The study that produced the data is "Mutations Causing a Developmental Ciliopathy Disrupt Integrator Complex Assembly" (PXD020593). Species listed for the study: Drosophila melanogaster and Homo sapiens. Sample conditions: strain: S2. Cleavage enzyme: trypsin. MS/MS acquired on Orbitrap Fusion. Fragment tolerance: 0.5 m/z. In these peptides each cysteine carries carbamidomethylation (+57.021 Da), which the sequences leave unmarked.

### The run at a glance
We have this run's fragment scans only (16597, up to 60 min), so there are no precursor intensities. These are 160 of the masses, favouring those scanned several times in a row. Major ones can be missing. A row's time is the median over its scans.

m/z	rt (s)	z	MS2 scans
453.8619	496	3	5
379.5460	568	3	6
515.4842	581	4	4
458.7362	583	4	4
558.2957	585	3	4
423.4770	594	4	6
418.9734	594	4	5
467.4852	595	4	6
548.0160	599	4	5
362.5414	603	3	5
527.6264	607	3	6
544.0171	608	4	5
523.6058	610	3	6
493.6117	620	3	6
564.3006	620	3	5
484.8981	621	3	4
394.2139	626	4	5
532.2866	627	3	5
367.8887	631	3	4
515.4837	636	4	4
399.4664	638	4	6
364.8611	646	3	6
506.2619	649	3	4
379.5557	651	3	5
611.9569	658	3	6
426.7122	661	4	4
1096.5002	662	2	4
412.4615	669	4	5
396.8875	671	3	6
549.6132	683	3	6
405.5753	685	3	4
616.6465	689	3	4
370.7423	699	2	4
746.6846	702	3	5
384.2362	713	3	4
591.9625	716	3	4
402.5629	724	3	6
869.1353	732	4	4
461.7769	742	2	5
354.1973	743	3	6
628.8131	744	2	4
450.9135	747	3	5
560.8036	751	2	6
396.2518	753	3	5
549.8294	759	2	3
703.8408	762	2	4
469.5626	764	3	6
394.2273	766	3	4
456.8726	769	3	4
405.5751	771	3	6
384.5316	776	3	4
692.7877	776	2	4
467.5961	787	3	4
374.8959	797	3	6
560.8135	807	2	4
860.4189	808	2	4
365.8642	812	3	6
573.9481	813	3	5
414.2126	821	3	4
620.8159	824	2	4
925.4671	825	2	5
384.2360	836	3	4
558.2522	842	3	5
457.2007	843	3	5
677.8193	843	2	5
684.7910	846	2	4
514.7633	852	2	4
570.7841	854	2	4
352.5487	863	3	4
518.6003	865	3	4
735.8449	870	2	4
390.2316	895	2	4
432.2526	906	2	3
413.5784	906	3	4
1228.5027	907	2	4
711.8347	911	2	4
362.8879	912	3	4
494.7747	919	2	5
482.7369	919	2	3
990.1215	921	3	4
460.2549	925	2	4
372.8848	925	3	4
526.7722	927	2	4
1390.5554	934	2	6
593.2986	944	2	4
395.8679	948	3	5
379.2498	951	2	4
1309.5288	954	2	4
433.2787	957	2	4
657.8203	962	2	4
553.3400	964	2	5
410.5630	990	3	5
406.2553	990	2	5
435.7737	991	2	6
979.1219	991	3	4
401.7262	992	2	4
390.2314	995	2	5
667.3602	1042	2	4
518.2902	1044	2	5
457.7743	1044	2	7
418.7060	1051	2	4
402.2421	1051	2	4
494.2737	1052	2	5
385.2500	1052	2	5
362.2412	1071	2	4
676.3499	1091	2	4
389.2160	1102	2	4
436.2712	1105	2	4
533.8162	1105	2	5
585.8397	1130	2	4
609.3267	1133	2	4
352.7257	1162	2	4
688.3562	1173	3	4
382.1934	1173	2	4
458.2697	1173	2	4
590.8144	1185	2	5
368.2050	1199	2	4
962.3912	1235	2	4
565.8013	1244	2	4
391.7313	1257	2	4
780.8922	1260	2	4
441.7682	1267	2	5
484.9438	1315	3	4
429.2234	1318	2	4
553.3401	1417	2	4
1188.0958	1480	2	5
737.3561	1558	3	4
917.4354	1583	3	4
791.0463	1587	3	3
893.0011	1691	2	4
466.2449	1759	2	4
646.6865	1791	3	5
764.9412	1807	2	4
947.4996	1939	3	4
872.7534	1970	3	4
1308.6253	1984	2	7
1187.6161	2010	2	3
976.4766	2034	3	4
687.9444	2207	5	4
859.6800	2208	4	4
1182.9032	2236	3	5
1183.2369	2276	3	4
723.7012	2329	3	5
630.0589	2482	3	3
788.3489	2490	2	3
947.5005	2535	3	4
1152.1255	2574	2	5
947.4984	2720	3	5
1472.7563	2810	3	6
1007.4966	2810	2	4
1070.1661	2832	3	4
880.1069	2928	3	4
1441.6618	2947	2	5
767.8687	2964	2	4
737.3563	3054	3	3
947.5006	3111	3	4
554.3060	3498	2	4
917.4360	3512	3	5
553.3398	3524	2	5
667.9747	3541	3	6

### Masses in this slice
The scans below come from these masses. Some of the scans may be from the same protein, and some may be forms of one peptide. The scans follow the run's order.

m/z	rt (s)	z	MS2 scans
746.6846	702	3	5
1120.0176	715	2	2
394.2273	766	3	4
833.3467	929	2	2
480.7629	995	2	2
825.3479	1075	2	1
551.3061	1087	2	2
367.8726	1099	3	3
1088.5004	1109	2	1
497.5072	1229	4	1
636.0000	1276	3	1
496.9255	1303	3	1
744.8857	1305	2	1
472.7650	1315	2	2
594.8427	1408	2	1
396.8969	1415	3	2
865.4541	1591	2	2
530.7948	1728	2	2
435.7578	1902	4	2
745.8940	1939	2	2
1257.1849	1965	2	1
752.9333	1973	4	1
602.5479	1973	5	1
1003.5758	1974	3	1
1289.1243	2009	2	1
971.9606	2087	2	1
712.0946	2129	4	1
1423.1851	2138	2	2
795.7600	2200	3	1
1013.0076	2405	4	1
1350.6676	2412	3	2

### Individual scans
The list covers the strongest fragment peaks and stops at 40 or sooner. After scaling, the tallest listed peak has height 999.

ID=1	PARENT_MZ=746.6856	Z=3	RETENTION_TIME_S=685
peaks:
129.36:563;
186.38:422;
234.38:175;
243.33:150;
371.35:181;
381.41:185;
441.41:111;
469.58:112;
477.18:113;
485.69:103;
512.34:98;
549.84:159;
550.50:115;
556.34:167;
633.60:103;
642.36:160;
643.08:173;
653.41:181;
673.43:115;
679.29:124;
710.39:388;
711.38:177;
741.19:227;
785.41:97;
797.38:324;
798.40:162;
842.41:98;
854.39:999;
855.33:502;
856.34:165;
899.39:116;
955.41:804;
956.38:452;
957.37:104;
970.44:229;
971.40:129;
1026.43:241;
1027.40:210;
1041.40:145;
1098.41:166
Proposed peptides:
- GKPSADGGATGAAGNATGSGGSQFSK (confidence 99%)
Protein: Protein asunder (Asun, Q9VEX5)
Assigned peaks: [(234.38, "y2"), (371.35, "b9²⁺"), (381.41, "y3"), (441.41, "b5 or b11-H2O²⁺"), (485.69, "b12²⁺"), (512.34, "b13-H2O²⁺"), (549.84, "b14²⁺"), (556.34, "b6"), (642.36, "b16²⁺ or a8"), (653.41, "y6"), (710.39, "y7"), (711.38, "y7 13C"), (797.38, "y8"), (798.40, "y8 13C"), (842.41, "b10"), (854.39, "y9"), (855.33, "y9 13C"), (899.39, "b11 or y21²⁺"), (955.41, "y10"), (956.38, "y10 13C"), (970.44, "b12"), (971.40, "b12 13C"), (1026.43, "y11"), (1041.40, "b13"), (1098.41, "b14")]

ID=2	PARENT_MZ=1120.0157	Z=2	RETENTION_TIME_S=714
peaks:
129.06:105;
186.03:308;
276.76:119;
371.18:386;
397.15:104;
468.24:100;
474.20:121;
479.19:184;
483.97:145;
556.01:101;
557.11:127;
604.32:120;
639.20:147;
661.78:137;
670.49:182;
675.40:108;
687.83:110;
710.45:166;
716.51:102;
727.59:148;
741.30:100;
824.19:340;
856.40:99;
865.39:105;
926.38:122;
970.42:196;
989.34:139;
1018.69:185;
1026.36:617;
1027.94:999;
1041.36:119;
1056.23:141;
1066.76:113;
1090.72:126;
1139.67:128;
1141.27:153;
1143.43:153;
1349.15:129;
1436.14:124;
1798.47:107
Against scan 1, this peptide measures about 0.98 Da heavier. Shared peaks include scan 1's b6, b12, b13, y7 and y11.
Proposed peptides:
- GKPSADGGATGAAGN(+0.98)ATGSGGSQFSK (confidence 85%)
Protein: Protein asunder (Asun, Q9VEX5)
Assigned peaks: [(129.06, "y1-H2O"), (186.03, "b2"), (556.01, "b6"), (661.78, "y15-H2O²⁺"), (670.49, "b8"), (710.45, "y7"), (741.30, "b9"), (824.19, "b10-H2O"), (926.38, "y22-H2O²⁺"), (970.42, "b12"), (1026.36, "y11"), (1027.94, "y24²⁺"), (1041.36, "b13"), (1141.27, "y12"), (1798.47, "y21")]

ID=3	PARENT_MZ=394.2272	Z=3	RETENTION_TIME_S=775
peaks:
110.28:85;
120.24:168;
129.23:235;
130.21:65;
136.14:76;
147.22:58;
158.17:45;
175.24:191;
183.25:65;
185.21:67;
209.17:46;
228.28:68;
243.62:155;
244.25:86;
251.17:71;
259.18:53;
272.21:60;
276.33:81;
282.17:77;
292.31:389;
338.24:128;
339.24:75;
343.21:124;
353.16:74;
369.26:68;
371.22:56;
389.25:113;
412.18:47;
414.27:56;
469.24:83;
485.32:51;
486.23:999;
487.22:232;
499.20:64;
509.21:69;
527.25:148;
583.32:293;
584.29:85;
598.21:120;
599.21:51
Proposed peptides:
- VKDPSAPPLTR (confidence 99%)
Protein: Protein asunder (Asun, Q9VEX5)
Assigned peaks: [(158.17, "y1-NH3"), (175.24, "y1"), (228.28, "b2"), (243.62, "y4²⁺"), (259.18, "y2-NH3"), (276.33, "y2"), (292.31, "y5²⁺"), (343.21, "b3"), (389.25, "y3"), (469.24, "y4-NH3"), (486.23, "y4"), (487.22, "y4 13C"), (527.25, "b5"), (583.32, "y5"), (584.29, "y5 13C"), (598.21, "b6"), (599.21, "b6 13C")]

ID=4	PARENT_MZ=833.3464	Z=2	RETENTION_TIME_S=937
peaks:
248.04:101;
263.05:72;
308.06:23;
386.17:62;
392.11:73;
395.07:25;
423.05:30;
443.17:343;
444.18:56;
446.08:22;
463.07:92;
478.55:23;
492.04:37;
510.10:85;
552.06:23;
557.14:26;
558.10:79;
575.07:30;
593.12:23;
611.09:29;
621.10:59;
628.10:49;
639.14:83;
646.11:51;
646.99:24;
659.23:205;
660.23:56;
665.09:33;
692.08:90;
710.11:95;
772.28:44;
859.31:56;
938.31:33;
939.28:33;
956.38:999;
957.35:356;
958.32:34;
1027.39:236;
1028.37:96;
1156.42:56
Proposed peptides:
- SCM(+15.99)DEAPSITDGPGGR (confidence 99%)
Protein: Protein asunder (Asun, Q9VEX5)
Assigned peaks: [(248.04, "b2"), (386.17, "y4"), (395.07, "b3"), (443.17, "y5"), (444.18, "y5 13C"), (478.55, "y10²⁺"), (492.04, "b4-H2O"), (510.10, "b4"), (558.10, "y6"), (611.09, "a5"), (621.10, "b5-H2O"), (639.14, "b5"), (659.23, "y7"), (660.23, "y7 13C"), (692.08, "b6-H2O"), (710.11, "b6"), (772.28, "y8"), (859.31, "y9"), (938.31, "y10-H2O"), (939.28, "y10-NH3"), (956.38, "y10"), (957.35, "y10 13C"), (1027.39, "y11"), (1028.37, "y11 13C"), (1156.42, "y12")]

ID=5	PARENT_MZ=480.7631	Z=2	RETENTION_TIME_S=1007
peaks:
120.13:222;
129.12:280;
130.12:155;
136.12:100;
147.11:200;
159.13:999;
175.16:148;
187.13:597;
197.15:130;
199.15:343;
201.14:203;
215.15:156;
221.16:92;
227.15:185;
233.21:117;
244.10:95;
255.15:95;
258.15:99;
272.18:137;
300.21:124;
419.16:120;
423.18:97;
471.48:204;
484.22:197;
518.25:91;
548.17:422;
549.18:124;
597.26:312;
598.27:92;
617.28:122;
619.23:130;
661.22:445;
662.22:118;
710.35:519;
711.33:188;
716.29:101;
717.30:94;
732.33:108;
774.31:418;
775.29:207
Proposed peptides:
- SVLLEM(+15.99)PR (confidence 99%)
Protein: Protein asunder (Asun, Q9VEX5)
Assigned peaks: [(159.13, "a2"), (175.16, "y1"), (187.13, "b2"), (255.15, "y2-NH3"), (272.18, "y2 or a3"), (300.21, "b3"), (419.16, "y3"), (548.17, "y4"), (549.18, "y4 13C"), (661.22, "y5"), (662.22, "y5 13C"), (774.31, "y6"), (775.29, "y6 13C")]

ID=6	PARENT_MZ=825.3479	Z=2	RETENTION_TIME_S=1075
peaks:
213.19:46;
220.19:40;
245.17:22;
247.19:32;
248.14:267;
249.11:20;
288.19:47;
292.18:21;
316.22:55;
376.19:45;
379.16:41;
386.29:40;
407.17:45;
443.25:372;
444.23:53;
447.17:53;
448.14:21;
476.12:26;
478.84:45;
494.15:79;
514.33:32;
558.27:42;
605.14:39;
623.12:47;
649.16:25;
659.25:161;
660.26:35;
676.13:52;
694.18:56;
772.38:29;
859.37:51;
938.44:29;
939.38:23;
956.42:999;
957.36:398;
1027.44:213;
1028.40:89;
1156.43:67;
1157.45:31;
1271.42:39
Against scan 4, the neutral mass is about 16.00 Da lighter. The peaks in common include scan 4's y6, y7, y8, y9, y10, y10²⁺, y11 and y12. Shifted by that mass: scan 4's b3 to 379.16, b4 to 494.15, b5 to 623.12, b6 to 694.18.
Proposed peptides:
- SCMDEAPSITDGPGGR (confidence 99%)
Protein: Protein asunder (Asun, Q9VEX5)
Assigned peaks: [(220.19, "a2"), (248.14, "b2"), (379.16, "b3"), (386.29, "y4"), (443.25, "y5"), (444.23, "y5 13C"), (476.12, "b4-H2O"), (478.84, "y10²⁺"), (494.15, "b4"), (514.33, "y11²⁺"), (558.27, "y6"), (605.14, "b5-H2O"), (623.12, "b5"), (659.25, "y7"), (660.26, "y7 13C"), (676.13, "b6-H2O"), (694.18, "b6"), (772.38, "y8"), (859.37, "y9"), (938.44, "y10-H2O"), (956.42, "y10"), (957.36, "y10 13C"), (1027.44, "y11"), (1028.40, "y11 13C"), (1156.43, "y12"), (1157.45, "y12 13C"), (1271.42, "y13")]

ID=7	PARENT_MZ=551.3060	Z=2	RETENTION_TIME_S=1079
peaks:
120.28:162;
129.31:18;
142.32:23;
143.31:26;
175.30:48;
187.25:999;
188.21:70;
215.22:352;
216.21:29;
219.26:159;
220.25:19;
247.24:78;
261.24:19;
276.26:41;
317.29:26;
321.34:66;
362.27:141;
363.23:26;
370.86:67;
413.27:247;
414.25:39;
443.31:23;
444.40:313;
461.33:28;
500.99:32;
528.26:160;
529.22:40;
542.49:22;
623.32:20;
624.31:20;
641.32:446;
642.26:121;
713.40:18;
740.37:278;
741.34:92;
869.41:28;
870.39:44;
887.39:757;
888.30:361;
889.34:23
Proposed peptides:
- TIFVLDHTR (confidence 99%)
Protein: Protein asunder (Asun, Q9VEX5)
Assigned peaks: [(120.28, "F immonium"), (175.30, "y1"), (187.25, "a2"), (215.22, "b2"), (276.26, "y2"), (321.34, "y5²⁺"), (362.27, "b3"), (363.23, "b3 13C"), (370.86, "y6²⁺"), (413.27, "y3"), (414.25, "y3 13C"), (443.31, "b4-H2O"), (444.40, "y7²⁺"), (461.33, "b4"), (500.99, "y8²⁺"), (528.26, "y4"), (529.22, "y4 13C"), (542.49, "prec-H2O²⁺"), (623.32, "y5-H2O"), (641.32, "y5"), (642.26, "y5 13C"), (740.37, "y6"), (741.34, "y6 13C"), (869.41, "y7-H2O"), (870.39, "y7-NH3"), (887.39, "y7"), (888.30, "y7 13C")]

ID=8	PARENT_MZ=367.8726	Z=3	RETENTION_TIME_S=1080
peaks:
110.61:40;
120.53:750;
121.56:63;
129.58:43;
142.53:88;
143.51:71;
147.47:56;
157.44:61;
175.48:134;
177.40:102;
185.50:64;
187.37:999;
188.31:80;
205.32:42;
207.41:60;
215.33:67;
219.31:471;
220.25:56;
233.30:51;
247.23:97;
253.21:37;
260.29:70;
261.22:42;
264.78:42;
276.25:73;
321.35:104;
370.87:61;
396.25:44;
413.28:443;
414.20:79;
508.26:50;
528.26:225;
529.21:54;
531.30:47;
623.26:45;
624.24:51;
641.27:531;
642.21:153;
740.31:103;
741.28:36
Same neutral mass as scan 7, in a different charge state and at about the same time. Recurring here: scan 7's b2, y2, y3, y4, y5, y5²⁺, y6 and y6²⁺.
Proposed peptides:
- TIFVLDHTR (confidence 99%)
Protein: Protein asunder (Asun, Q9VEX5)
Assigned peaks: [(120.53, "F immonium"), (187.37, "a2"), (215.33, "b2"), (264.78, "y4²⁺"), (276.25, "y2"), (321.35, "y5²⁺"), (370.87, "y6²⁺"), (396.25, "y3-NH3"), (413.28, "y3"), (414.20, "y3 13C"), (528.26, "y4"), (529.21, "y4 13C"), (641.27, "y5"), (642.21, "y5 13C"), (740.31, "y6"), (741.28, "y6 13C")]

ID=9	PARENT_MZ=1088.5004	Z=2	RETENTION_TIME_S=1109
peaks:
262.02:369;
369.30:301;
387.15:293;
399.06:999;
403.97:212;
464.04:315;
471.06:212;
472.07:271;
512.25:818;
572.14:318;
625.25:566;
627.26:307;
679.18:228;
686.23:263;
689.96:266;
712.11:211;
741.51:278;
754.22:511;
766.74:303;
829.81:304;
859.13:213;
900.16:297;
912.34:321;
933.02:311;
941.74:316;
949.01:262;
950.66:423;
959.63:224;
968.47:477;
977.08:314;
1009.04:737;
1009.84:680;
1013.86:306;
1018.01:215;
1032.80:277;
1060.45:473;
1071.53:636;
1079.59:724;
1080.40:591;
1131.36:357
Proposed peptides:
- EEQNANSSANYDVEILHSR (confidence 99%)
Protein: Protein asunder (Asun, Q9VEX5)
Assigned peaks: [(262.02, "y2"), (387.15, "b3"), (399.06, "y3"), (512.25, "y4"), (572.14, "b5"), (625.25, "y5"), (686.23, "b6"), (754.22, "y6"), (959.63, "y17²⁺"), (968.47, "y8"), (1079.59, "prec-H2O²⁺"), (1131.36, "y9")]

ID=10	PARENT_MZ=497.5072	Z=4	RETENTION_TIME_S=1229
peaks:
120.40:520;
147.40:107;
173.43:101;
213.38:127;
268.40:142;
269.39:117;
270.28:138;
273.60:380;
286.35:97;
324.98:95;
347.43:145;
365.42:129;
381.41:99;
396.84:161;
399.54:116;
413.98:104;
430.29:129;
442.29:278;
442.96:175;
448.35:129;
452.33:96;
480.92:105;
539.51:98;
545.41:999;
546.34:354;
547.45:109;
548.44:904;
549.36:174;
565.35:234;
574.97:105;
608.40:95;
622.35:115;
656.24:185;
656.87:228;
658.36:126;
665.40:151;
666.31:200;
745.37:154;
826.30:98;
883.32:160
Proposed peptides:
- RAHSITCGPDFSLPTSIK (confidence 99%)
Protein: Protein asunder (Asun, Q9VEX5)
Assigned peaks: [(120.40, "F immonium"), (273.60, "y5²⁺"), (347.43, "y3"), (365.42, "b3"), (413.98, "b7²⁺"), (430.29, "y4-H2O"), (442.29, "b8²⁺"), (448.35, "y4"), (452.33, "b4"), (539.51, "b10-H2O²⁺"), (545.41, "y5"), (546.34, "y5 13C"), (548.44, "b10²⁺"), (565.35, "b5"), (658.36, "y6"), (665.40, "b12²⁺"), (666.31, "b6"), (745.37, "y7"), (826.30, "b7"), (883.32, "b8")]

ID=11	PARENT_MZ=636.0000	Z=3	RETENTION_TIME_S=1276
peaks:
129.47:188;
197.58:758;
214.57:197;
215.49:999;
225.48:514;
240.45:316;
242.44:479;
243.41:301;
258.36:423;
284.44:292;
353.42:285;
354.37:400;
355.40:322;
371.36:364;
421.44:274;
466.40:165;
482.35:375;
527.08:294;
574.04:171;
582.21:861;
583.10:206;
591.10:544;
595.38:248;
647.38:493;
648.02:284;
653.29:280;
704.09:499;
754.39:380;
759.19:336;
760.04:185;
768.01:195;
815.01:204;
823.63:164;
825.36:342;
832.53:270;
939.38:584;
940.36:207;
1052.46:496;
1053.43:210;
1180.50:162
Proposed peptides:
- ELEQLIQLNATTMHHK (confidence 99%)
Protein: Protein asunder (Asun, Q9VEX5)
Assigned peaks: [(527.08, "y9²⁺"), (591.10, "y10²⁺"), (595.38, "b5-H2O"), (647.38, "y11²⁺"), (653.29, "y5"), (704.09, "y12²⁺"), (754.39, "y6"), (768.01, "y13²⁺"), (823.63, "y14-H2O²⁺"), (825.36, "y7"), (832.53, "y14²⁺"), (939.38, "y8"), (940.36, "y8 13C"), (1052.46, "y9"), (1053.43, "y9 13C"), (1180.50, "y10")]

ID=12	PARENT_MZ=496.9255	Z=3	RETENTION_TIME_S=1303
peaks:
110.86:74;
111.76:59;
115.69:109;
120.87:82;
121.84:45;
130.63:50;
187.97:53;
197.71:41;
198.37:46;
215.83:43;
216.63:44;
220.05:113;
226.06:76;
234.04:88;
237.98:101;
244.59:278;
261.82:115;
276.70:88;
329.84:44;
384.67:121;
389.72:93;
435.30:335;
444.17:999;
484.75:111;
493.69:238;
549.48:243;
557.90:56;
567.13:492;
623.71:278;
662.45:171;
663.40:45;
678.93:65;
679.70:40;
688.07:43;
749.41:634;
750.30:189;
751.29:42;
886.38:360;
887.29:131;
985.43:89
Proposed peptides:
- GGEIFVHSLCITR (confidence 99%)
Protein: Protein asunder (Asun, Q9VEX5)
Assigned peaks: [(226.06, "b3-H2O"), (444.17, "y7²⁺"), (493.69, "y8²⁺"), (549.48, "y4"), (557.90, "y9-H2O²⁺"), (567.13, "y9²⁺"), (623.71, "y10²⁺"), (662.45, "y5"), (663.40, "y5 13C"), (678.93, "y11-H2O²⁺"), (688.07, "y11²⁺"), (749.41, "y6"), (750.30, "y6 13C"), (886.38, "y7"), (887.29, "y7 13C"), (985.43, "y8")]

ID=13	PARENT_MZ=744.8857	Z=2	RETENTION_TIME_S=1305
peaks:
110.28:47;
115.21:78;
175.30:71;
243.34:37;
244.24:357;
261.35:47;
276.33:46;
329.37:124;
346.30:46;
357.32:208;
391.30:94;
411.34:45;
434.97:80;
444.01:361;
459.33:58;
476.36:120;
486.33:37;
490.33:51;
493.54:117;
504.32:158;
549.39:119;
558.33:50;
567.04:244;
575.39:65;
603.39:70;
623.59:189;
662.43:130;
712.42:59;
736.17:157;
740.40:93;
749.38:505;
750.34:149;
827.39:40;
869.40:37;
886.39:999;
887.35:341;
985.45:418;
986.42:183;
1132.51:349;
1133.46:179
The same neutral mass as scan 12, in a different charge state and at about the same time. Shared peaks include that scan's y5, y6, y7, y7²⁺, y8, y8²⁺, y9²⁺ and y10²⁺.
Proposed peptides:
- GGEIFVHSLCITR (confidence 99%)
Protein: Protein asunder (Asun, Q9VEX5)
Assigned peaks: [(110.28, "H immonium"), (115.21, "b2"), (175.30, "y1"), (244.24, "b3"), (276.33, "y2"), (329.37, "a4"), (357.32, "b4"), (434.97, "y7-H2O²⁺"), (444.01, "y7²⁺"), (476.36, "a5"), (486.33, "b5-H2O"), (493.54, "y8²⁺"), (504.32, "b5"), (549.39, "y4"), (567.04, "y9²⁺"), (575.39, "a6"), (603.39, "b6"), (623.59, "y10²⁺"), (662.43, "y5"), (712.42, "a7"), (736.17, "prec-H2O²⁺"), (740.40, "b7"), (749.38, "y6"), (750.34, "y6 13C"), (827.39, "b8"), (869.40, "y7-NH3"), (886.39, "y7"), (887.35, "y7 13C"), (985.45, "y8"), (986.42, "y8 13C"), (1132.51, "y9"), (1133.46, "y9 13C")]

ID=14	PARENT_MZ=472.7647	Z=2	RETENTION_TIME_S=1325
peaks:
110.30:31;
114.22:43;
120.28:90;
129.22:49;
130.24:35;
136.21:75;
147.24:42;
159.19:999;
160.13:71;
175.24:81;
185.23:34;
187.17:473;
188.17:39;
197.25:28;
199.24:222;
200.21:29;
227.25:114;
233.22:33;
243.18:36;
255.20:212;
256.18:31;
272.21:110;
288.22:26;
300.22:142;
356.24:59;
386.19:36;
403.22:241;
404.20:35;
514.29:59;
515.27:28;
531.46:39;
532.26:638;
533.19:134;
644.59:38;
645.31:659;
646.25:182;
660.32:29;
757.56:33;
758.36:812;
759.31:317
Relative to scan 5, the neutral mass is about 16.00 Da lighter. The peaks in common include scan 5's b2, b3 and y1. Moved by the same mass: that scan's y3 to 403.22, y4 to 532.26, y5 to 645.31, y6 to 758.36.
Proposed peptides:
- SVLLEMPR (confidence 99%)
Protein: Protein asunder (Asun, Q9VEX5)
Assigned peaks: [(159.19, "a2"), (175.24, "y1"), (187.17, "b2"), (255.20, "y2-NH3"), (272.21, "y2 or a3"), (300.22, "b3"), (386.19, "y3-NH3"), (403.22, "y3"), (404.20, "y3 13C"), (532.26, "y4"), (533.19, "y4 13C"), (645.31, "y5"), (646.25, "y5 13C"), (758.36, "y6"), (759.31, "y6 13C")]

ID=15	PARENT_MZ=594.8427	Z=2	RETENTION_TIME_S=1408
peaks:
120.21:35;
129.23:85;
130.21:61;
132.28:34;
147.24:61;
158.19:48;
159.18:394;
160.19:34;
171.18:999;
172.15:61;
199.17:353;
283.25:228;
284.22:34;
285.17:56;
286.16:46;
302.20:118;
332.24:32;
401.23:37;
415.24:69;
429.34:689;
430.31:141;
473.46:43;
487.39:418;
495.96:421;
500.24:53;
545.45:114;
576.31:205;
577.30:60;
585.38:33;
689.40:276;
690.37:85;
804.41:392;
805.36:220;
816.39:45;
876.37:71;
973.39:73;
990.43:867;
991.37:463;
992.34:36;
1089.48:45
Proposed peptides:
- VVWDLFPGKK (confidence 99%)
Protein: Protein asunder (Asun, Q9VEX5)
Assigned peaks: [(120.21, "F immonium"), (129.23, "y1-H2O or y2-H2O²⁺"), (147.24, "y1"), (159.18, "W immonium"), (171.18, "a2"), (199.17, "b2"), (332.24, "y3"), (429.34, "y4"), (430.31, "y4 13C"), (495.96, "y8²⁺"), (500.24, "b4"), (545.45, "y9²⁺"), (576.31, "y5"), (577.30, "y5 13C"), (585.38, "a5"), (689.40, "y6"), (690.37, "y6 13C"), (804.41, "y7"), (805.36, "y7 13C"), (973.39, "y8-NH3"), (990.43, "y8"), (991.37, "y8 13C"), (1089.48, "y9")]

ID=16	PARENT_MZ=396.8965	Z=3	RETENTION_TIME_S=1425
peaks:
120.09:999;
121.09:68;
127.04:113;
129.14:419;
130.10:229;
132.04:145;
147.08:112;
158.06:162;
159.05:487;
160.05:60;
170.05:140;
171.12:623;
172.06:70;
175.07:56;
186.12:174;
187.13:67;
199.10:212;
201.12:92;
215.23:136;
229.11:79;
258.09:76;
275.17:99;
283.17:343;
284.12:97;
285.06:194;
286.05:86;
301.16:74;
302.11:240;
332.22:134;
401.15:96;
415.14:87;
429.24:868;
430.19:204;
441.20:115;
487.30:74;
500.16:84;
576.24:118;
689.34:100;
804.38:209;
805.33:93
The same neutral mass as scan 15, in a different charge state and at about the same time. Shared peaks include scan 15's b2, b4, y1, y3, y4, y5, y6 and y7.
Proposed peptides:
- VVWDLFPGKK (confidence 99%)
Protein: Protein asunder (Asun, Q9VEX5)
Assigned peaks: [(120.09, "F immonium"), (129.14, "y1-H2O"), (147.08, "y1"), (159.05, "W immonium"), (171.12, "a2"), (199.10, "b2"), (215.23, "y4²⁺"), (258.09, "y2-NH3"), (275.17, "y2"), (332.22, "y3"), (429.24, "y4"), (430.19, "y4 13C"), (500.16, "b4"), (576.24, "y5"), (689.34, "y6"), (804.38, "y7"), (805.33, "y7 13C")]

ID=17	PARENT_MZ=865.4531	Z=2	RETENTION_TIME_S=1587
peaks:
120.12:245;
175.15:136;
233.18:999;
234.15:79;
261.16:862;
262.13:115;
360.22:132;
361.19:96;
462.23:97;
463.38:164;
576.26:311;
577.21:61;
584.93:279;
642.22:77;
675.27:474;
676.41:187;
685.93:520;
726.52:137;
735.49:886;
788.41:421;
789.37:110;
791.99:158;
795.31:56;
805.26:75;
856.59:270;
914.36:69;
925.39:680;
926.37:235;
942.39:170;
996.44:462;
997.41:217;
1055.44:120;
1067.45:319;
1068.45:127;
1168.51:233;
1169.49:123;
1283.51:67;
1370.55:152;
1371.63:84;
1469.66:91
Proposed peptides:
- FIVSDTAAHIVNTWR (confidence 99%)
Protein: Protein asunder (Asun, Q9VEX5)
Assigned peaks: [(175.15, "y1"), (233.18, "a2"), (261.16, "b2"), (360.22, "b3"), (462.23, "y3"), (463.38, "y7²⁺"), (576.26, "y4"), (577.21, "y4 13C"), (584.93, "y10²⁺"), (642.22, "y11²⁺"), (675.27, "y5"), (676.41, "y5 13C"), (685.93, "y12²⁺"), (726.52, "y13-H2O²⁺"), (735.49, "y13²⁺"), (788.41, "y6"), (789.37, "y6 13C"), (791.99, "y14²⁺"), (805.26, "b8"), (856.59, "prec-H2O²⁺"), (914.36, "a9"), (925.39, "y7"), (926.37, "y7 13C"), (942.39, "b9"), (996.44, "y8"), (997.41, "y8 13C"), (1055.44, "b10"), (1067.45, "y9"), (1068.45, "y9 13C"), (1168.51, "y10"), (1169.49, "y10 13C"), (1283.51, "y11"), (1370.55, "y12"), (1371.63, "y12 13C"), (1469.66, "y13")]

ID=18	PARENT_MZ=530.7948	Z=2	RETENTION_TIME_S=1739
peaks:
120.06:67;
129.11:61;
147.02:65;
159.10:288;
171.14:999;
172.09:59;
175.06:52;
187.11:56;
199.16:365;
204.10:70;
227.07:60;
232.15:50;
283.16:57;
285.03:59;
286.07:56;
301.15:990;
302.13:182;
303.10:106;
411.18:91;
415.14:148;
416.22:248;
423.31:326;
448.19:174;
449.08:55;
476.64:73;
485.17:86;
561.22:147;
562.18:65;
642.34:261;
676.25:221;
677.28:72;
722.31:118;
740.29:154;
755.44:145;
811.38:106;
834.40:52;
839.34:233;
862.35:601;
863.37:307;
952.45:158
Relative to scan 16, the neutral mass is about 128.09 Da lighter. The peaks in common include that scan's b2 and y1. Shifted by that mass: that scan's y3 to 204.10 (y2 here), y4 to 301.15 (y3 here), y5 to 448.19 (y4 here), y6 to 561.22 (y5 here), y7 to 676.25 (y6 here).
Proposed peptides:
- VVWDLFPGK (confidence 99%)
Protein: Protein asunder (Asun, Q9VEX5)
Assigned peaks: [(120.06, "F immonium"), (129.11, "y1-H2O"), (147.02, "y1"), (159.10, "W immonium"), (171.14, "a2"), (187.11, "y2-NH3"), (199.16, "b2"), (204.10, "y2"), (283.16, "y3-H2O"), (301.15, "y3"), (448.19, "y4"), (449.08, "y4 13C"), (561.22, "y5"), (562.18, "y5 13C"), (676.25, "y6"), (677.28, "y6 13C"), (839.34, "b7-H2O"), (862.35, "y7"), (863.37, "y7 13C")]

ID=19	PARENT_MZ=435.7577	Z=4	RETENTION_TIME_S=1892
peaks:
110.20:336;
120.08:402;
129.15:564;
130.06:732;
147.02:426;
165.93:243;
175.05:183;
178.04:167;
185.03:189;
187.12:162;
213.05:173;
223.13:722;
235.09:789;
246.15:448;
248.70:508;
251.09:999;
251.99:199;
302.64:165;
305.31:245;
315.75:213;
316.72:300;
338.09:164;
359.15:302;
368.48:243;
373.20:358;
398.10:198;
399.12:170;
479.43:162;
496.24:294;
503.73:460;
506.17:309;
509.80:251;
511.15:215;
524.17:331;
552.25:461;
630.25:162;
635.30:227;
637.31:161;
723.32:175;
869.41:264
Proposed peptides:
- HISWLPHFLHLLVK (confidence 99%)
Protein: Protein asunder (Asun, Q9VEX5)
Assigned peaks: [(120.08, "F immonium"), (147.02, "y1"), (223.13, "a2"), (246.15, "y2"), (251.09, "b2"), (305.31, "y5²⁺"), (338.09, "b3"), (359.15, "y3"), (368.48, "y9³⁺"), (503.73, "y8²⁺"), (506.17, "b4-H2O"), (509.80, "b8²⁺"), (524.17, "b4"), (552.25, "y9²⁺"), (635.30, "b10²⁺"), (637.31, "b5"), (869.41, "y7")]

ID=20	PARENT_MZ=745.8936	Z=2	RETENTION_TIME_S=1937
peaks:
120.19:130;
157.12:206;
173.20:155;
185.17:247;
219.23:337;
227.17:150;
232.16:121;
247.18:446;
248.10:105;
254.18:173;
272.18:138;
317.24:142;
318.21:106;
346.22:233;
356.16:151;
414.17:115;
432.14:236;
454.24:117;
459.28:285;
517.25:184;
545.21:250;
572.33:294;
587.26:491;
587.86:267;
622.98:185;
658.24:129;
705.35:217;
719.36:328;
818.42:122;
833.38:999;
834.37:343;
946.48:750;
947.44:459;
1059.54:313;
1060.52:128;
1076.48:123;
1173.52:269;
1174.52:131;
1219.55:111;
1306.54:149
Proposed peptides:
- PSSCLINFLLNGR (confidence 99%)
Protein: Protein asunder (Asun, Q9VEX5)
Assigned peaks: [(120.19, "F immonium"), (157.12, "a2 or y1-H2O"), (185.17, "b2"), (232.16, "y2"), (254.18, "b3-H2O"), (272.18, "b3"), (346.22, "y3"), (414.17, "b4-H2O"), (432.14, "b4"), (459.28, "y4"), (517.25, "a5"), (545.21, "b5"), (572.33, "y5"), (658.24, "b6"), (719.36, "y6"), (833.38, "y7"), (834.37, "y7 13C"), (946.48, "y8"), (947.44, "y8 13C"), (1059.54, "y9"), (1060.52, "y9 13C"), (1219.55, "y10"), (1306.54, "y11")]

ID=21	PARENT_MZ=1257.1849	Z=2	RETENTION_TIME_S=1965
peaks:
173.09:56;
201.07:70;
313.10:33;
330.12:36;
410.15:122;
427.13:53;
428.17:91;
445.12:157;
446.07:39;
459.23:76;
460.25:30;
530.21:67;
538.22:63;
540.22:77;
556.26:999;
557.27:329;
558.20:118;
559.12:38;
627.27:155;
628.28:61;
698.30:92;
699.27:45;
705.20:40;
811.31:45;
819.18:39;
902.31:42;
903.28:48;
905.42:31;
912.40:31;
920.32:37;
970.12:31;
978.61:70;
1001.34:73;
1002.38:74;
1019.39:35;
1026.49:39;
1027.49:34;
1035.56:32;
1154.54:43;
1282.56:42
Proposed peptides:
- SLEDIFNTVLVQQNTLAAPPSKK (confidence 99%)
Protein: Protein asunder (Asun, Q9VEX5)
Assigned peaks: [(173.09, "a2"), (201.07, "b2"), (313.10, "b3-NH3"), (330.12, "b3"), (427.13, "b4-H2O"), (428.17, "b4-NH3"), (445.12, "b4"), (446.07, "b4 13C"), (459.23, "y4"), (460.25, "y4 13C"), (530.21, "a5"), (538.22, "y5-H2O"), (540.22, "b5-H2O"), (556.26, "y5"), (557.27, "y5 13C"), (558.20, "b5"), (559.12, "b5 13C"), (627.27, "y6"), (628.28, "y6 13C"), (698.30, "y7"), (699.27, "y7 13C"), (705.20, "b6"), (811.31, "y8"), (819.18, "b7"), (902.31, "b8-H2O"), (903.28, "b8-NH3"), (912.40, "y9"), (920.32, "b8"), (978.61, "y18²⁺"), (1001.34, "b9-H2O"), (1002.38, "b9-NH3"), (1019.39, "b9"), (1026.49, "y10"), (1154.54, "y11"), (1282.56, "y12")]

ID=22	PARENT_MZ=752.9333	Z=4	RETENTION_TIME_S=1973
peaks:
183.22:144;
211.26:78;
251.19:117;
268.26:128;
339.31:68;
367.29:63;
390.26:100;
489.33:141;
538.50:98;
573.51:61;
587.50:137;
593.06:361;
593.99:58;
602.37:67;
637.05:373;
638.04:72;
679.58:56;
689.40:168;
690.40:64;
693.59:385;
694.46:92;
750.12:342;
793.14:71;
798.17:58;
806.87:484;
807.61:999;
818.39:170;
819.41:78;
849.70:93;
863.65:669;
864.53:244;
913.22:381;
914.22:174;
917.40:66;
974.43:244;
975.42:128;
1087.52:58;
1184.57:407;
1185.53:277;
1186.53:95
Proposed peptides:
- KGLVIDHCHLVILNIVPLGVESLVTNR (confidence 99%)
Protein: Protein asunder (Asun, Q9VEX5)
Assigned peaks: [(390.26, "y3"), (489.33, "y4"), (538.50, "b14³⁺"), (587.50, "b10²⁺"), (593.06, "y11²⁺"), (602.37, "y5"), (637.05, "b11²⁺"), (689.40, "y6"), (690.40, "y6 13C"), (693.59, "b12²⁺"), (750.12, "b13²⁺"), (798.17, "b14-H2O²⁺"), (806.87, "b14²⁺"), (818.39, "y7"), (819.41, "y7 13C"), (863.65, "b15²⁺"), (913.22, "b16²⁺"), (917.40, "y8"), (974.43, "y9"), (1087.52, "y10"), (1184.57, "y11"), (1185.53, "y11 13C")]

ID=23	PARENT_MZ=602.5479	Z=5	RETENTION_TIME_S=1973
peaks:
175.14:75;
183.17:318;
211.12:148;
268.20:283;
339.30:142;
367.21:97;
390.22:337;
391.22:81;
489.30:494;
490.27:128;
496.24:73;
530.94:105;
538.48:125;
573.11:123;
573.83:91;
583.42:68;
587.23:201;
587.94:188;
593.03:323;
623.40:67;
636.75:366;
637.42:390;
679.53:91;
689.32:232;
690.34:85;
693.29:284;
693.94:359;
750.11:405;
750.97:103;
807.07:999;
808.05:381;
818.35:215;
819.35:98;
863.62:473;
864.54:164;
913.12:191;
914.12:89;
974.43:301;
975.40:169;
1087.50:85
The same neutral mass as scan 22, at another charge and at about the same time. Shared peaks include that scan's b16²⁺, y3, y4, y6, y7, y9, y10 and y11²⁺.
Proposed peptides:
- KGLVIDHCHLVILNIVPLGVESLVTNR (confidence 99%)
Protein: Protein asunder (Asun, Q9VEX5)
Assigned peaks: [(175.14, "y1"), (390.22, "y3"), (391.22, "y3 13C"), (489.30, "y4"), (490.27, "y4 13C"), (530.94, "b9²⁺"), (538.48, "b14³⁺"), (587.23, "b10²⁺"), (593.03, "y11²⁺"), (636.75, "b11²⁺"), (689.32, "y6"), (690.34, "y6 13C"), (693.29, "b12²⁺"), (750.11, "b13²⁺"), (807.07, "b14²⁺"), (818.35, "y7"), (819.35, "y7 13C"), (863.62, "b15²⁺"), (913.12, "b16²⁺"), (974.43, "y9"), (975.40, "y9 13C"), (1087.50, "y10")]

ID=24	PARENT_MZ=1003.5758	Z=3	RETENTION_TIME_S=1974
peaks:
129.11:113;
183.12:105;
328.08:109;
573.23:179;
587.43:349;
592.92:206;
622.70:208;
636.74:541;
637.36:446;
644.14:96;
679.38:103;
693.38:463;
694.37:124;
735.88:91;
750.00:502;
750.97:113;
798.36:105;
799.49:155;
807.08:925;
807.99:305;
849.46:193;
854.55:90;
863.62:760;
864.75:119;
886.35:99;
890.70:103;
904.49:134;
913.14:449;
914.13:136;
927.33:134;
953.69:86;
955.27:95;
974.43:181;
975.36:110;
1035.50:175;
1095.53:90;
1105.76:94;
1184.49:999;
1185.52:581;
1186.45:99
Same neutral mass as scan 22, at another charge and at about the same time. Recurring here: that scan's b12²⁺, b13²⁺, b14²⁺, b15²⁺, b16²⁺, y9, y11 and y11²⁺.
Proposed peptides:
- KGLVIDHCHLVILNIVPLGVESLVTNR (confidence 90%)
Protein: Protein asunder (Asun, Q9VEX5)
Assigned peaks: [(587.43, "b10²⁺"), (592.92, "y11²⁺"), (636.74, "b11²⁺"), (679.38, "b18³⁺"), (693.38, "b12²⁺"), (750.00, "b13²⁺"), (807.08, "b14²⁺"), (854.55, "b15-H2O²⁺"), (863.62, "b15²⁺"), (913.14, "b16²⁺"), (974.43, "y9"), (1184.49, "y11"), (1185.52, "y11 13C")]

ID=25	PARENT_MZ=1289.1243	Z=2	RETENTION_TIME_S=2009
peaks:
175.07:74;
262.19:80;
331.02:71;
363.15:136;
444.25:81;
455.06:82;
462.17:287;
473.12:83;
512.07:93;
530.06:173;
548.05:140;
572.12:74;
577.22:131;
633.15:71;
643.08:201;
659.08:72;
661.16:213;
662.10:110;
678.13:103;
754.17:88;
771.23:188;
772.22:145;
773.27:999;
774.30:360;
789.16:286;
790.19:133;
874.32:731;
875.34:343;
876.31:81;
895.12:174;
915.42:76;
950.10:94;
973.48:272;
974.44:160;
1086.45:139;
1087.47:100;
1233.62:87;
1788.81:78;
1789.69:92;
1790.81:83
Proposed peptides:
- GCGSADLQPCLGQFLVTPVDVTSR (confidence 99%)
Protein: Protein asunder (Asun, Q9VEX5)
Assigned peaks: [(175.07, "y1"), (262.19, "y2"), (363.15, "y3"), (462.17, "y4"), (530.06, "b6-H2O"), (548.05, "b6"), (577.22, "y5"), (633.15, "a7"), (643.08, "b7-H2O"), (661.16, "b7"), (662.10, "b7 13C"), (771.23, "b8-H2O"), (773.27, "y7"), (774.30, "y7 13C"), (789.16, "b8"), (790.19, "b8 13C"), (874.32, "y8"), (875.34, "y8 13C"), (895.12, "y16²⁺"), (950.10, "y17-H2O²⁺"), (973.48, "y9"), (974.44, "y9 13C"), (1086.45, "y10"), (1087.47, "y10 13C"), (1233.62, "y11"), (1788.81, "y16"), (1789.69, "y16 13C")]

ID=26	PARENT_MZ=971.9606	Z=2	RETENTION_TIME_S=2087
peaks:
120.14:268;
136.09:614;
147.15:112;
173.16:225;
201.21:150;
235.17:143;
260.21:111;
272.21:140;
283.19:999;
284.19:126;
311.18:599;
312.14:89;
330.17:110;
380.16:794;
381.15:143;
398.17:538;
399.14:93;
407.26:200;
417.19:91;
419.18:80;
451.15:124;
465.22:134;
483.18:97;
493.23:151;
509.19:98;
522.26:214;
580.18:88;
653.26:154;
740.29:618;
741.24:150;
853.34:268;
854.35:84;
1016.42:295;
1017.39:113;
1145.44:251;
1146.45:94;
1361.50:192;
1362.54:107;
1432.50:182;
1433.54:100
Proposed peptides:
- YFSIASEEYISMDFLK (confidence 99%)
Protein: Protein asunder (Asun, Q9VEX5)
Assigned peaks: [(120.14, "F immonium"), (147.15, "y1"), (260.21, "y2"), (283.19, "a2"), (311.18, "b2"), (380.16, "b3-H2O"), (381.15, "b3-H2O 13C"), (398.17, "b3"), (399.14, "b3 13C"), (407.26, "y3"), (483.18, "a4"), (493.23, "b4-H2O"), (509.19, "y8²⁺"), (522.26, "y4"), (653.26, "y5"), (740.29, "y6"), (741.24, "y6 13C"), (853.34, "y7"), (854.35, "y7 13C"), (1016.42, "y8"), (1017.39, "y8 13C"), (1145.44, "y9"), (1146.45, "y9 13C"), (1361.50, "y11"), (1362.54, "y11 13C"), (1432.50, "y12"), (1433.54, "y12 13C")]

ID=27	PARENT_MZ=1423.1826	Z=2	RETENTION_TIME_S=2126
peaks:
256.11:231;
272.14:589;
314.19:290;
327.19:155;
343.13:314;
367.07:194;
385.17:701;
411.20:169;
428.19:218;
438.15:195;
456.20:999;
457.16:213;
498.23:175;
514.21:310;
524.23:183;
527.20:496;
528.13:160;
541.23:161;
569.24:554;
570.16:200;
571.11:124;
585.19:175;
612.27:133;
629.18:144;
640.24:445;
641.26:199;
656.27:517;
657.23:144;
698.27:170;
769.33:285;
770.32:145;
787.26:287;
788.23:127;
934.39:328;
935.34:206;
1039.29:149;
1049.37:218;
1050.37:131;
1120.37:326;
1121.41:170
Proposed peptides:
- AAIEALAEPTDEQLAAMADFGTDELPR (confidence 99%)
Protein: Protein asunder (Asun, Q9VEX5)
Assigned peaks: [(256.11, "b3"), (272.14, "y2"), (367.07, "b4-H2O"), (385.17, "y3 or b4"), (428.19, "a5"), (438.15, "b5-H2O"), (456.20, "b5"), (457.16, "b5 13C"), (514.21, "y4"), (541.23, "a6"), (569.24, "b6"), (570.16, "b6 13C"), (612.27, "a7 or y5-NH3"), (629.18, "y5"), (640.24, "b7"), (641.26, "b7 13C"), (769.33, "b8"), (787.26, "y7"), (788.23, "y7 13C"), (934.39, "y8"), (935.34, "y8 13C"), (1049.37, "y9"), (1050.37, "y9 13C"), (1120.37, "y10"), (1121.41, "y10 13C")]

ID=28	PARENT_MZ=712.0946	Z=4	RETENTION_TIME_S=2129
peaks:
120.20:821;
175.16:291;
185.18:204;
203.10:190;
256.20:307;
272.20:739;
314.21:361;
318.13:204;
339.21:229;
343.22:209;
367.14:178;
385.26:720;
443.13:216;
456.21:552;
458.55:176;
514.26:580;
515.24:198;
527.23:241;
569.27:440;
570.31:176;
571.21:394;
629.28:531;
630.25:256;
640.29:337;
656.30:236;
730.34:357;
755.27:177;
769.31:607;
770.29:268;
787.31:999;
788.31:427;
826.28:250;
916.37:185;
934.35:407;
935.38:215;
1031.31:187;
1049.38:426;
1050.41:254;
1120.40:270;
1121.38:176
Same neutral mass as scan 27, at another charge and at about the same time. Recurring here: scan 27's b8, y2, y4, y5, y7, y8, y9 and y10.
Proposed peptides:
- AAIEALAEPTDEQLAAMADFGTDELPR (confidence 99%)
Protein: Protein asunder (Asun, Q9VEX5)
Assigned peaks: [(120.20, "F immonium"), (175.16, "y1"), (256.20, "b3"), (272.20, "y2"), (367.14, "b4-H2O or y3-H2O"), (385.26, "y3 or b4"), (456.21, "b5"), (514.26, "y4"), (515.24, "y4 13C"), (569.27, "b6"), (570.31, "b6 13C"), (629.28, "y5"), (630.25, "y5 13C"), (640.29, "b7"), (730.34, "y6"), (769.31, "b8"), (770.29, "b8 13C"), (787.31, "y7"), (788.31, "y7 13C"), (916.37, "y8-H2O"), (934.35, "y8"), (935.38, "y8 13C"), (1031.31, "y9-H2O"), (1049.38, "y9"), (1050.41, "y9 13C"), (1120.40, "y10"), (1121.38, "y10 13C")]

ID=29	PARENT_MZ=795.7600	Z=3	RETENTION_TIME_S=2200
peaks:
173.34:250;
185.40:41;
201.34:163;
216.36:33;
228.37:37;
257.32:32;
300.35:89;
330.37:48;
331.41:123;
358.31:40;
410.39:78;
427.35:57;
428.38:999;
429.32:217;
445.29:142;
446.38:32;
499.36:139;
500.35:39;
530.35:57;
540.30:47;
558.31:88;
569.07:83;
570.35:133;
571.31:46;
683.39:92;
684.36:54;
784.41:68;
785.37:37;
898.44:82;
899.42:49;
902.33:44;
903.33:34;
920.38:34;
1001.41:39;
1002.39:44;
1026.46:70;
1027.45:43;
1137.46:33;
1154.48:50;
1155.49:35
Relative to scan 21, this peptide measures about 128.10 Da lighter. Recurring here: scan 21's b2, b3, b4, b5 and b8. Moved by the same mass: scan 21's y4 to 331.41 (y3 here), y5 to 428.38 (y4 here), y6 to 499.36 (y5 here), y7 to 570.35 (y6 here), y8 to 683.39 (y7 here).
Proposed peptides:
- SLEDIFNTVLVQQNTLAAPPSK (confidence 99%)
Protein: Protein asunder (Asun, Q9VEX5)
Assigned peaks: [(173.34, "a2"), (201.34, "b2"), (330.37, "b3"), (331.41, "y3"), (427.35, "b4-H2O"), (428.38, "y4"), (429.32, "y4 13C"), (445.29, "b4"), (446.38, "b4 13C"), (499.36, "y5"), (500.35, "y5 13C"), (530.35, "a5"), (540.30, "b5-H2O"), (558.31, "b5"), (569.07, "y11-H2O²⁺"), (570.35, "y6"), (571.31, "y6 13C"), (683.39, "y7"), (784.41, "y8"), (785.37, "y8 13C"), (898.44, "y9"), (899.42, "y9 13C"), (920.38, "b8"), (1026.46, "y10"), (1027.45, "y10 13C"), (1154.48, "y11"), (1155.49, "y11 13C")]

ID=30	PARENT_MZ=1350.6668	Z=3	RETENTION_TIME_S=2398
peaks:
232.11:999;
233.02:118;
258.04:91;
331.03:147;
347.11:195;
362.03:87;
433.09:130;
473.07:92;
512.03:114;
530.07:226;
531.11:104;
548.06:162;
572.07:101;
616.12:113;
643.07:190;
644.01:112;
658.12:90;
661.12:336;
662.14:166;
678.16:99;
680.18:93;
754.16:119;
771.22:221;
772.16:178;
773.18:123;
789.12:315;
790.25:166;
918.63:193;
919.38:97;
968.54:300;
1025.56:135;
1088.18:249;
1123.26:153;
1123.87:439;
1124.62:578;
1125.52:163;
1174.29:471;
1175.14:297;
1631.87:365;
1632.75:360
Proposed peptides:
- GCGSADLQPCLGQFLVTPVDVTSRPSSCLINFLLN(+0.98)GR (confidence 40%)
Protein: Protein asunder (Asun, Q9VEX5), if the peptide is right
Assigned peaks: [(232.11, "y2"), (331.03, "b7²⁺"), (347.11, "y3"), (362.03, "b4"), (433.09, "b5"), (530.07, "b6-H2O"), (531.11, "b6-H2O 13C"), (548.06, "b6"), (661.12, "b7"), (662.14, "b7 13C"), (771.22, "b8-H2O"), (789.12, "b8"), (790.25, "b8 13C"), (918.63, "y16²⁺"), (1025.56, "y18²⁺"), (1088.18, "y29³⁺"), (1123.87, "y20²⁺"), (1124.62, "y30-H2O³⁺"), (1174.29, "y21²⁺")]

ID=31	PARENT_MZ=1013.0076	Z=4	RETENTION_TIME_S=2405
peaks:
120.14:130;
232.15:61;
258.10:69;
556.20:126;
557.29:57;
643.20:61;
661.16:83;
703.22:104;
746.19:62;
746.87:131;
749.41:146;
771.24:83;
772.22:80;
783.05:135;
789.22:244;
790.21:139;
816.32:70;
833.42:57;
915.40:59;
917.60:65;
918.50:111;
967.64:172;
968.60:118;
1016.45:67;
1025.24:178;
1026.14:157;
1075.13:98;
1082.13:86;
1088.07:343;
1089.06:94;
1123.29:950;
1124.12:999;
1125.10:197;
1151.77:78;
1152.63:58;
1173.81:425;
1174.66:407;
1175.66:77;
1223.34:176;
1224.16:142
Proposed peptides:
- GCGSADLQPCLGQFLVTPVDVTSRPSSCLINFLLNGR (confidence 90%)
Protein: Protein asunder (Asun, Q9VEX5)
Assigned peaks: [(120.14, "F immonium"), (232.15, "y2"), (258.10, "b3-NH3"), (643.20, "b7-H2O"), (661.16, "b7"), (749.41, "y20³⁺"), (771.24, "b8-H2O"), (783.05, "y21³⁺"), (789.22, "b8"), (790.21, "b8 13C"), (816.32, "y7-NH3"), (833.42, "y7"), (967.64, "y17²⁺"), (1025.24, "y18²⁺"), (1088.07, "y29³⁺"), (1123.29, "y20²⁺"), (1173.81, "y21²⁺"), (1223.34, "y22²⁺")]

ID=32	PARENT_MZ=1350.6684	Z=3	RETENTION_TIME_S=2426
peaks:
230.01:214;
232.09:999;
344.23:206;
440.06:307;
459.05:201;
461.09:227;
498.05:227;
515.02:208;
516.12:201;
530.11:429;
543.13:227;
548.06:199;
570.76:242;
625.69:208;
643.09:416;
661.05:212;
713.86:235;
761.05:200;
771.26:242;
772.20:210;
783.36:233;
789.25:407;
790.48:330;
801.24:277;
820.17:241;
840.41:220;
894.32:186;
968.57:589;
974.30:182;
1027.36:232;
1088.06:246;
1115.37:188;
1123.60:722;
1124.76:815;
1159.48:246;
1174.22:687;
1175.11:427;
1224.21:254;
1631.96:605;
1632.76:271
Proposed peptides:
- GCGSADLQPCLGQFLVTPVDVTSRPSSCLINFLLN(+0.98)GR (confidence 35%)
Protein: Protein asunder (Asun, Q9VEX5), if the peptide is right
Assigned peaks: [(232.09, "y2"), (530.11, "b6-H2O"), (548.06, "b6"), (643.09, "b7-H2O"), (661.05, "b7"), (771.26, "b8-H2O"), (783.36, "y21³⁺"), (789.25, "b8"), (1088.06, "y29³⁺"), (1123.60, "y20²⁺"), (1159.48, "b11"), (1174.22, "y21²⁺")]

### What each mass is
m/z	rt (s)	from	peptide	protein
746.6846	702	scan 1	GKPSADGGATGAAGNATGSGGSQFSK	Asun
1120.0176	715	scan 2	GKPSADGGATGAAGN(+0.98)ATGSGGSQFSK	Asun
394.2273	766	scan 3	VKDPSAPPLTR	Asun
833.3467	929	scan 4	SCM(+15.99)DEAPSITDGPGGR	Asun
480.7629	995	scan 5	SVLLEM(+15.99)PR	Asun
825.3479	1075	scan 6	SCMDEAPSITDGPGGR	Asun
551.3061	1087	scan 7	TIFVLDHTR	Asun
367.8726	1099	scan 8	TIFVLDHTR	Asun
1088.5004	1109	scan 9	EEQNANSSANYDVEILHSR	Asun
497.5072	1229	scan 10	RAHSITCGPDFSLPTSIK	Asun
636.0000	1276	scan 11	ELEQLIQLNATTMHHK	Asun
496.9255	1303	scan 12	GGEIFVHSLCITR	Asun
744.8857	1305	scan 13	GGEIFVHSLCITR	Asun
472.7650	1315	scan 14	SVLLEMPR	Asun
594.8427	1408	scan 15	VVWDLFPGKK	Asun
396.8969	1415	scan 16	VVWDLFPGKK	Asun
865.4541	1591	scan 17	FIVSDTAAHIVNTWR	Asun
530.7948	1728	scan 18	VVWDLFPGK	Asun
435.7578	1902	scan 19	HISWLPHFLHLLVK	Asun
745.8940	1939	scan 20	PSSCLINFLLNGR	Asun
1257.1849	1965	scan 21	SLEDIFNTVLVQQNTLAAPPSKK	Asun
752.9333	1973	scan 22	KGLVIDHCHLVILNIVPLGVESLVTNR	Asun
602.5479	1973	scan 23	KGLVIDHCHLVILNIVPLGVESLVTNR	Asun
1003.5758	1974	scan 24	KGLVIDHCHLVILNIVPLGVESLVTNR	Asun
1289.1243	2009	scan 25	GCGSADLQPCLGQFLVTPVDVTSR	Asun
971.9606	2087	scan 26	YFSIASEEYISMDFLK	Asun
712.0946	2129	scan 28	AAIEALAEPTDEQLAAMADFGTDELPR	Asun
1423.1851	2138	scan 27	AAIEALAEPTDEQLAAMADFGTDELPR	Asun
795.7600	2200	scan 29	SLEDIFNTVLVQQNTLAAPPSK	Asun
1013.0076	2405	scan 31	GCGSADLQPCLGQFLVTPVDVTSRPSSCLINFLLNGR	Asun
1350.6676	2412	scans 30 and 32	GCGSADLQPCLGQFLVTPVDVTSRPSSCLINFLLN(+0.98)GR (only a guess)	Asun, if the peptide is right

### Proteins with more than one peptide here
- Scans 1, 2, 3, 4, 5, 6, 7, 8, 9, 10, 11, 12, 13, 14, 15, 16, 17, 18, 19, 20, 21, 22, 23, 24, 25, 26, 27, 28, 29 and 31: 21 peptides of Protein asunder (Asun, Q9VEX5). These scans cover residues 8-58, 74-83, 87-101, 138-164, 185-233, 280-316, 333-377, 392-420, 443-453, 474-487 and 540-555 of its 689 residues. Scans 30 and 32 may belong here too.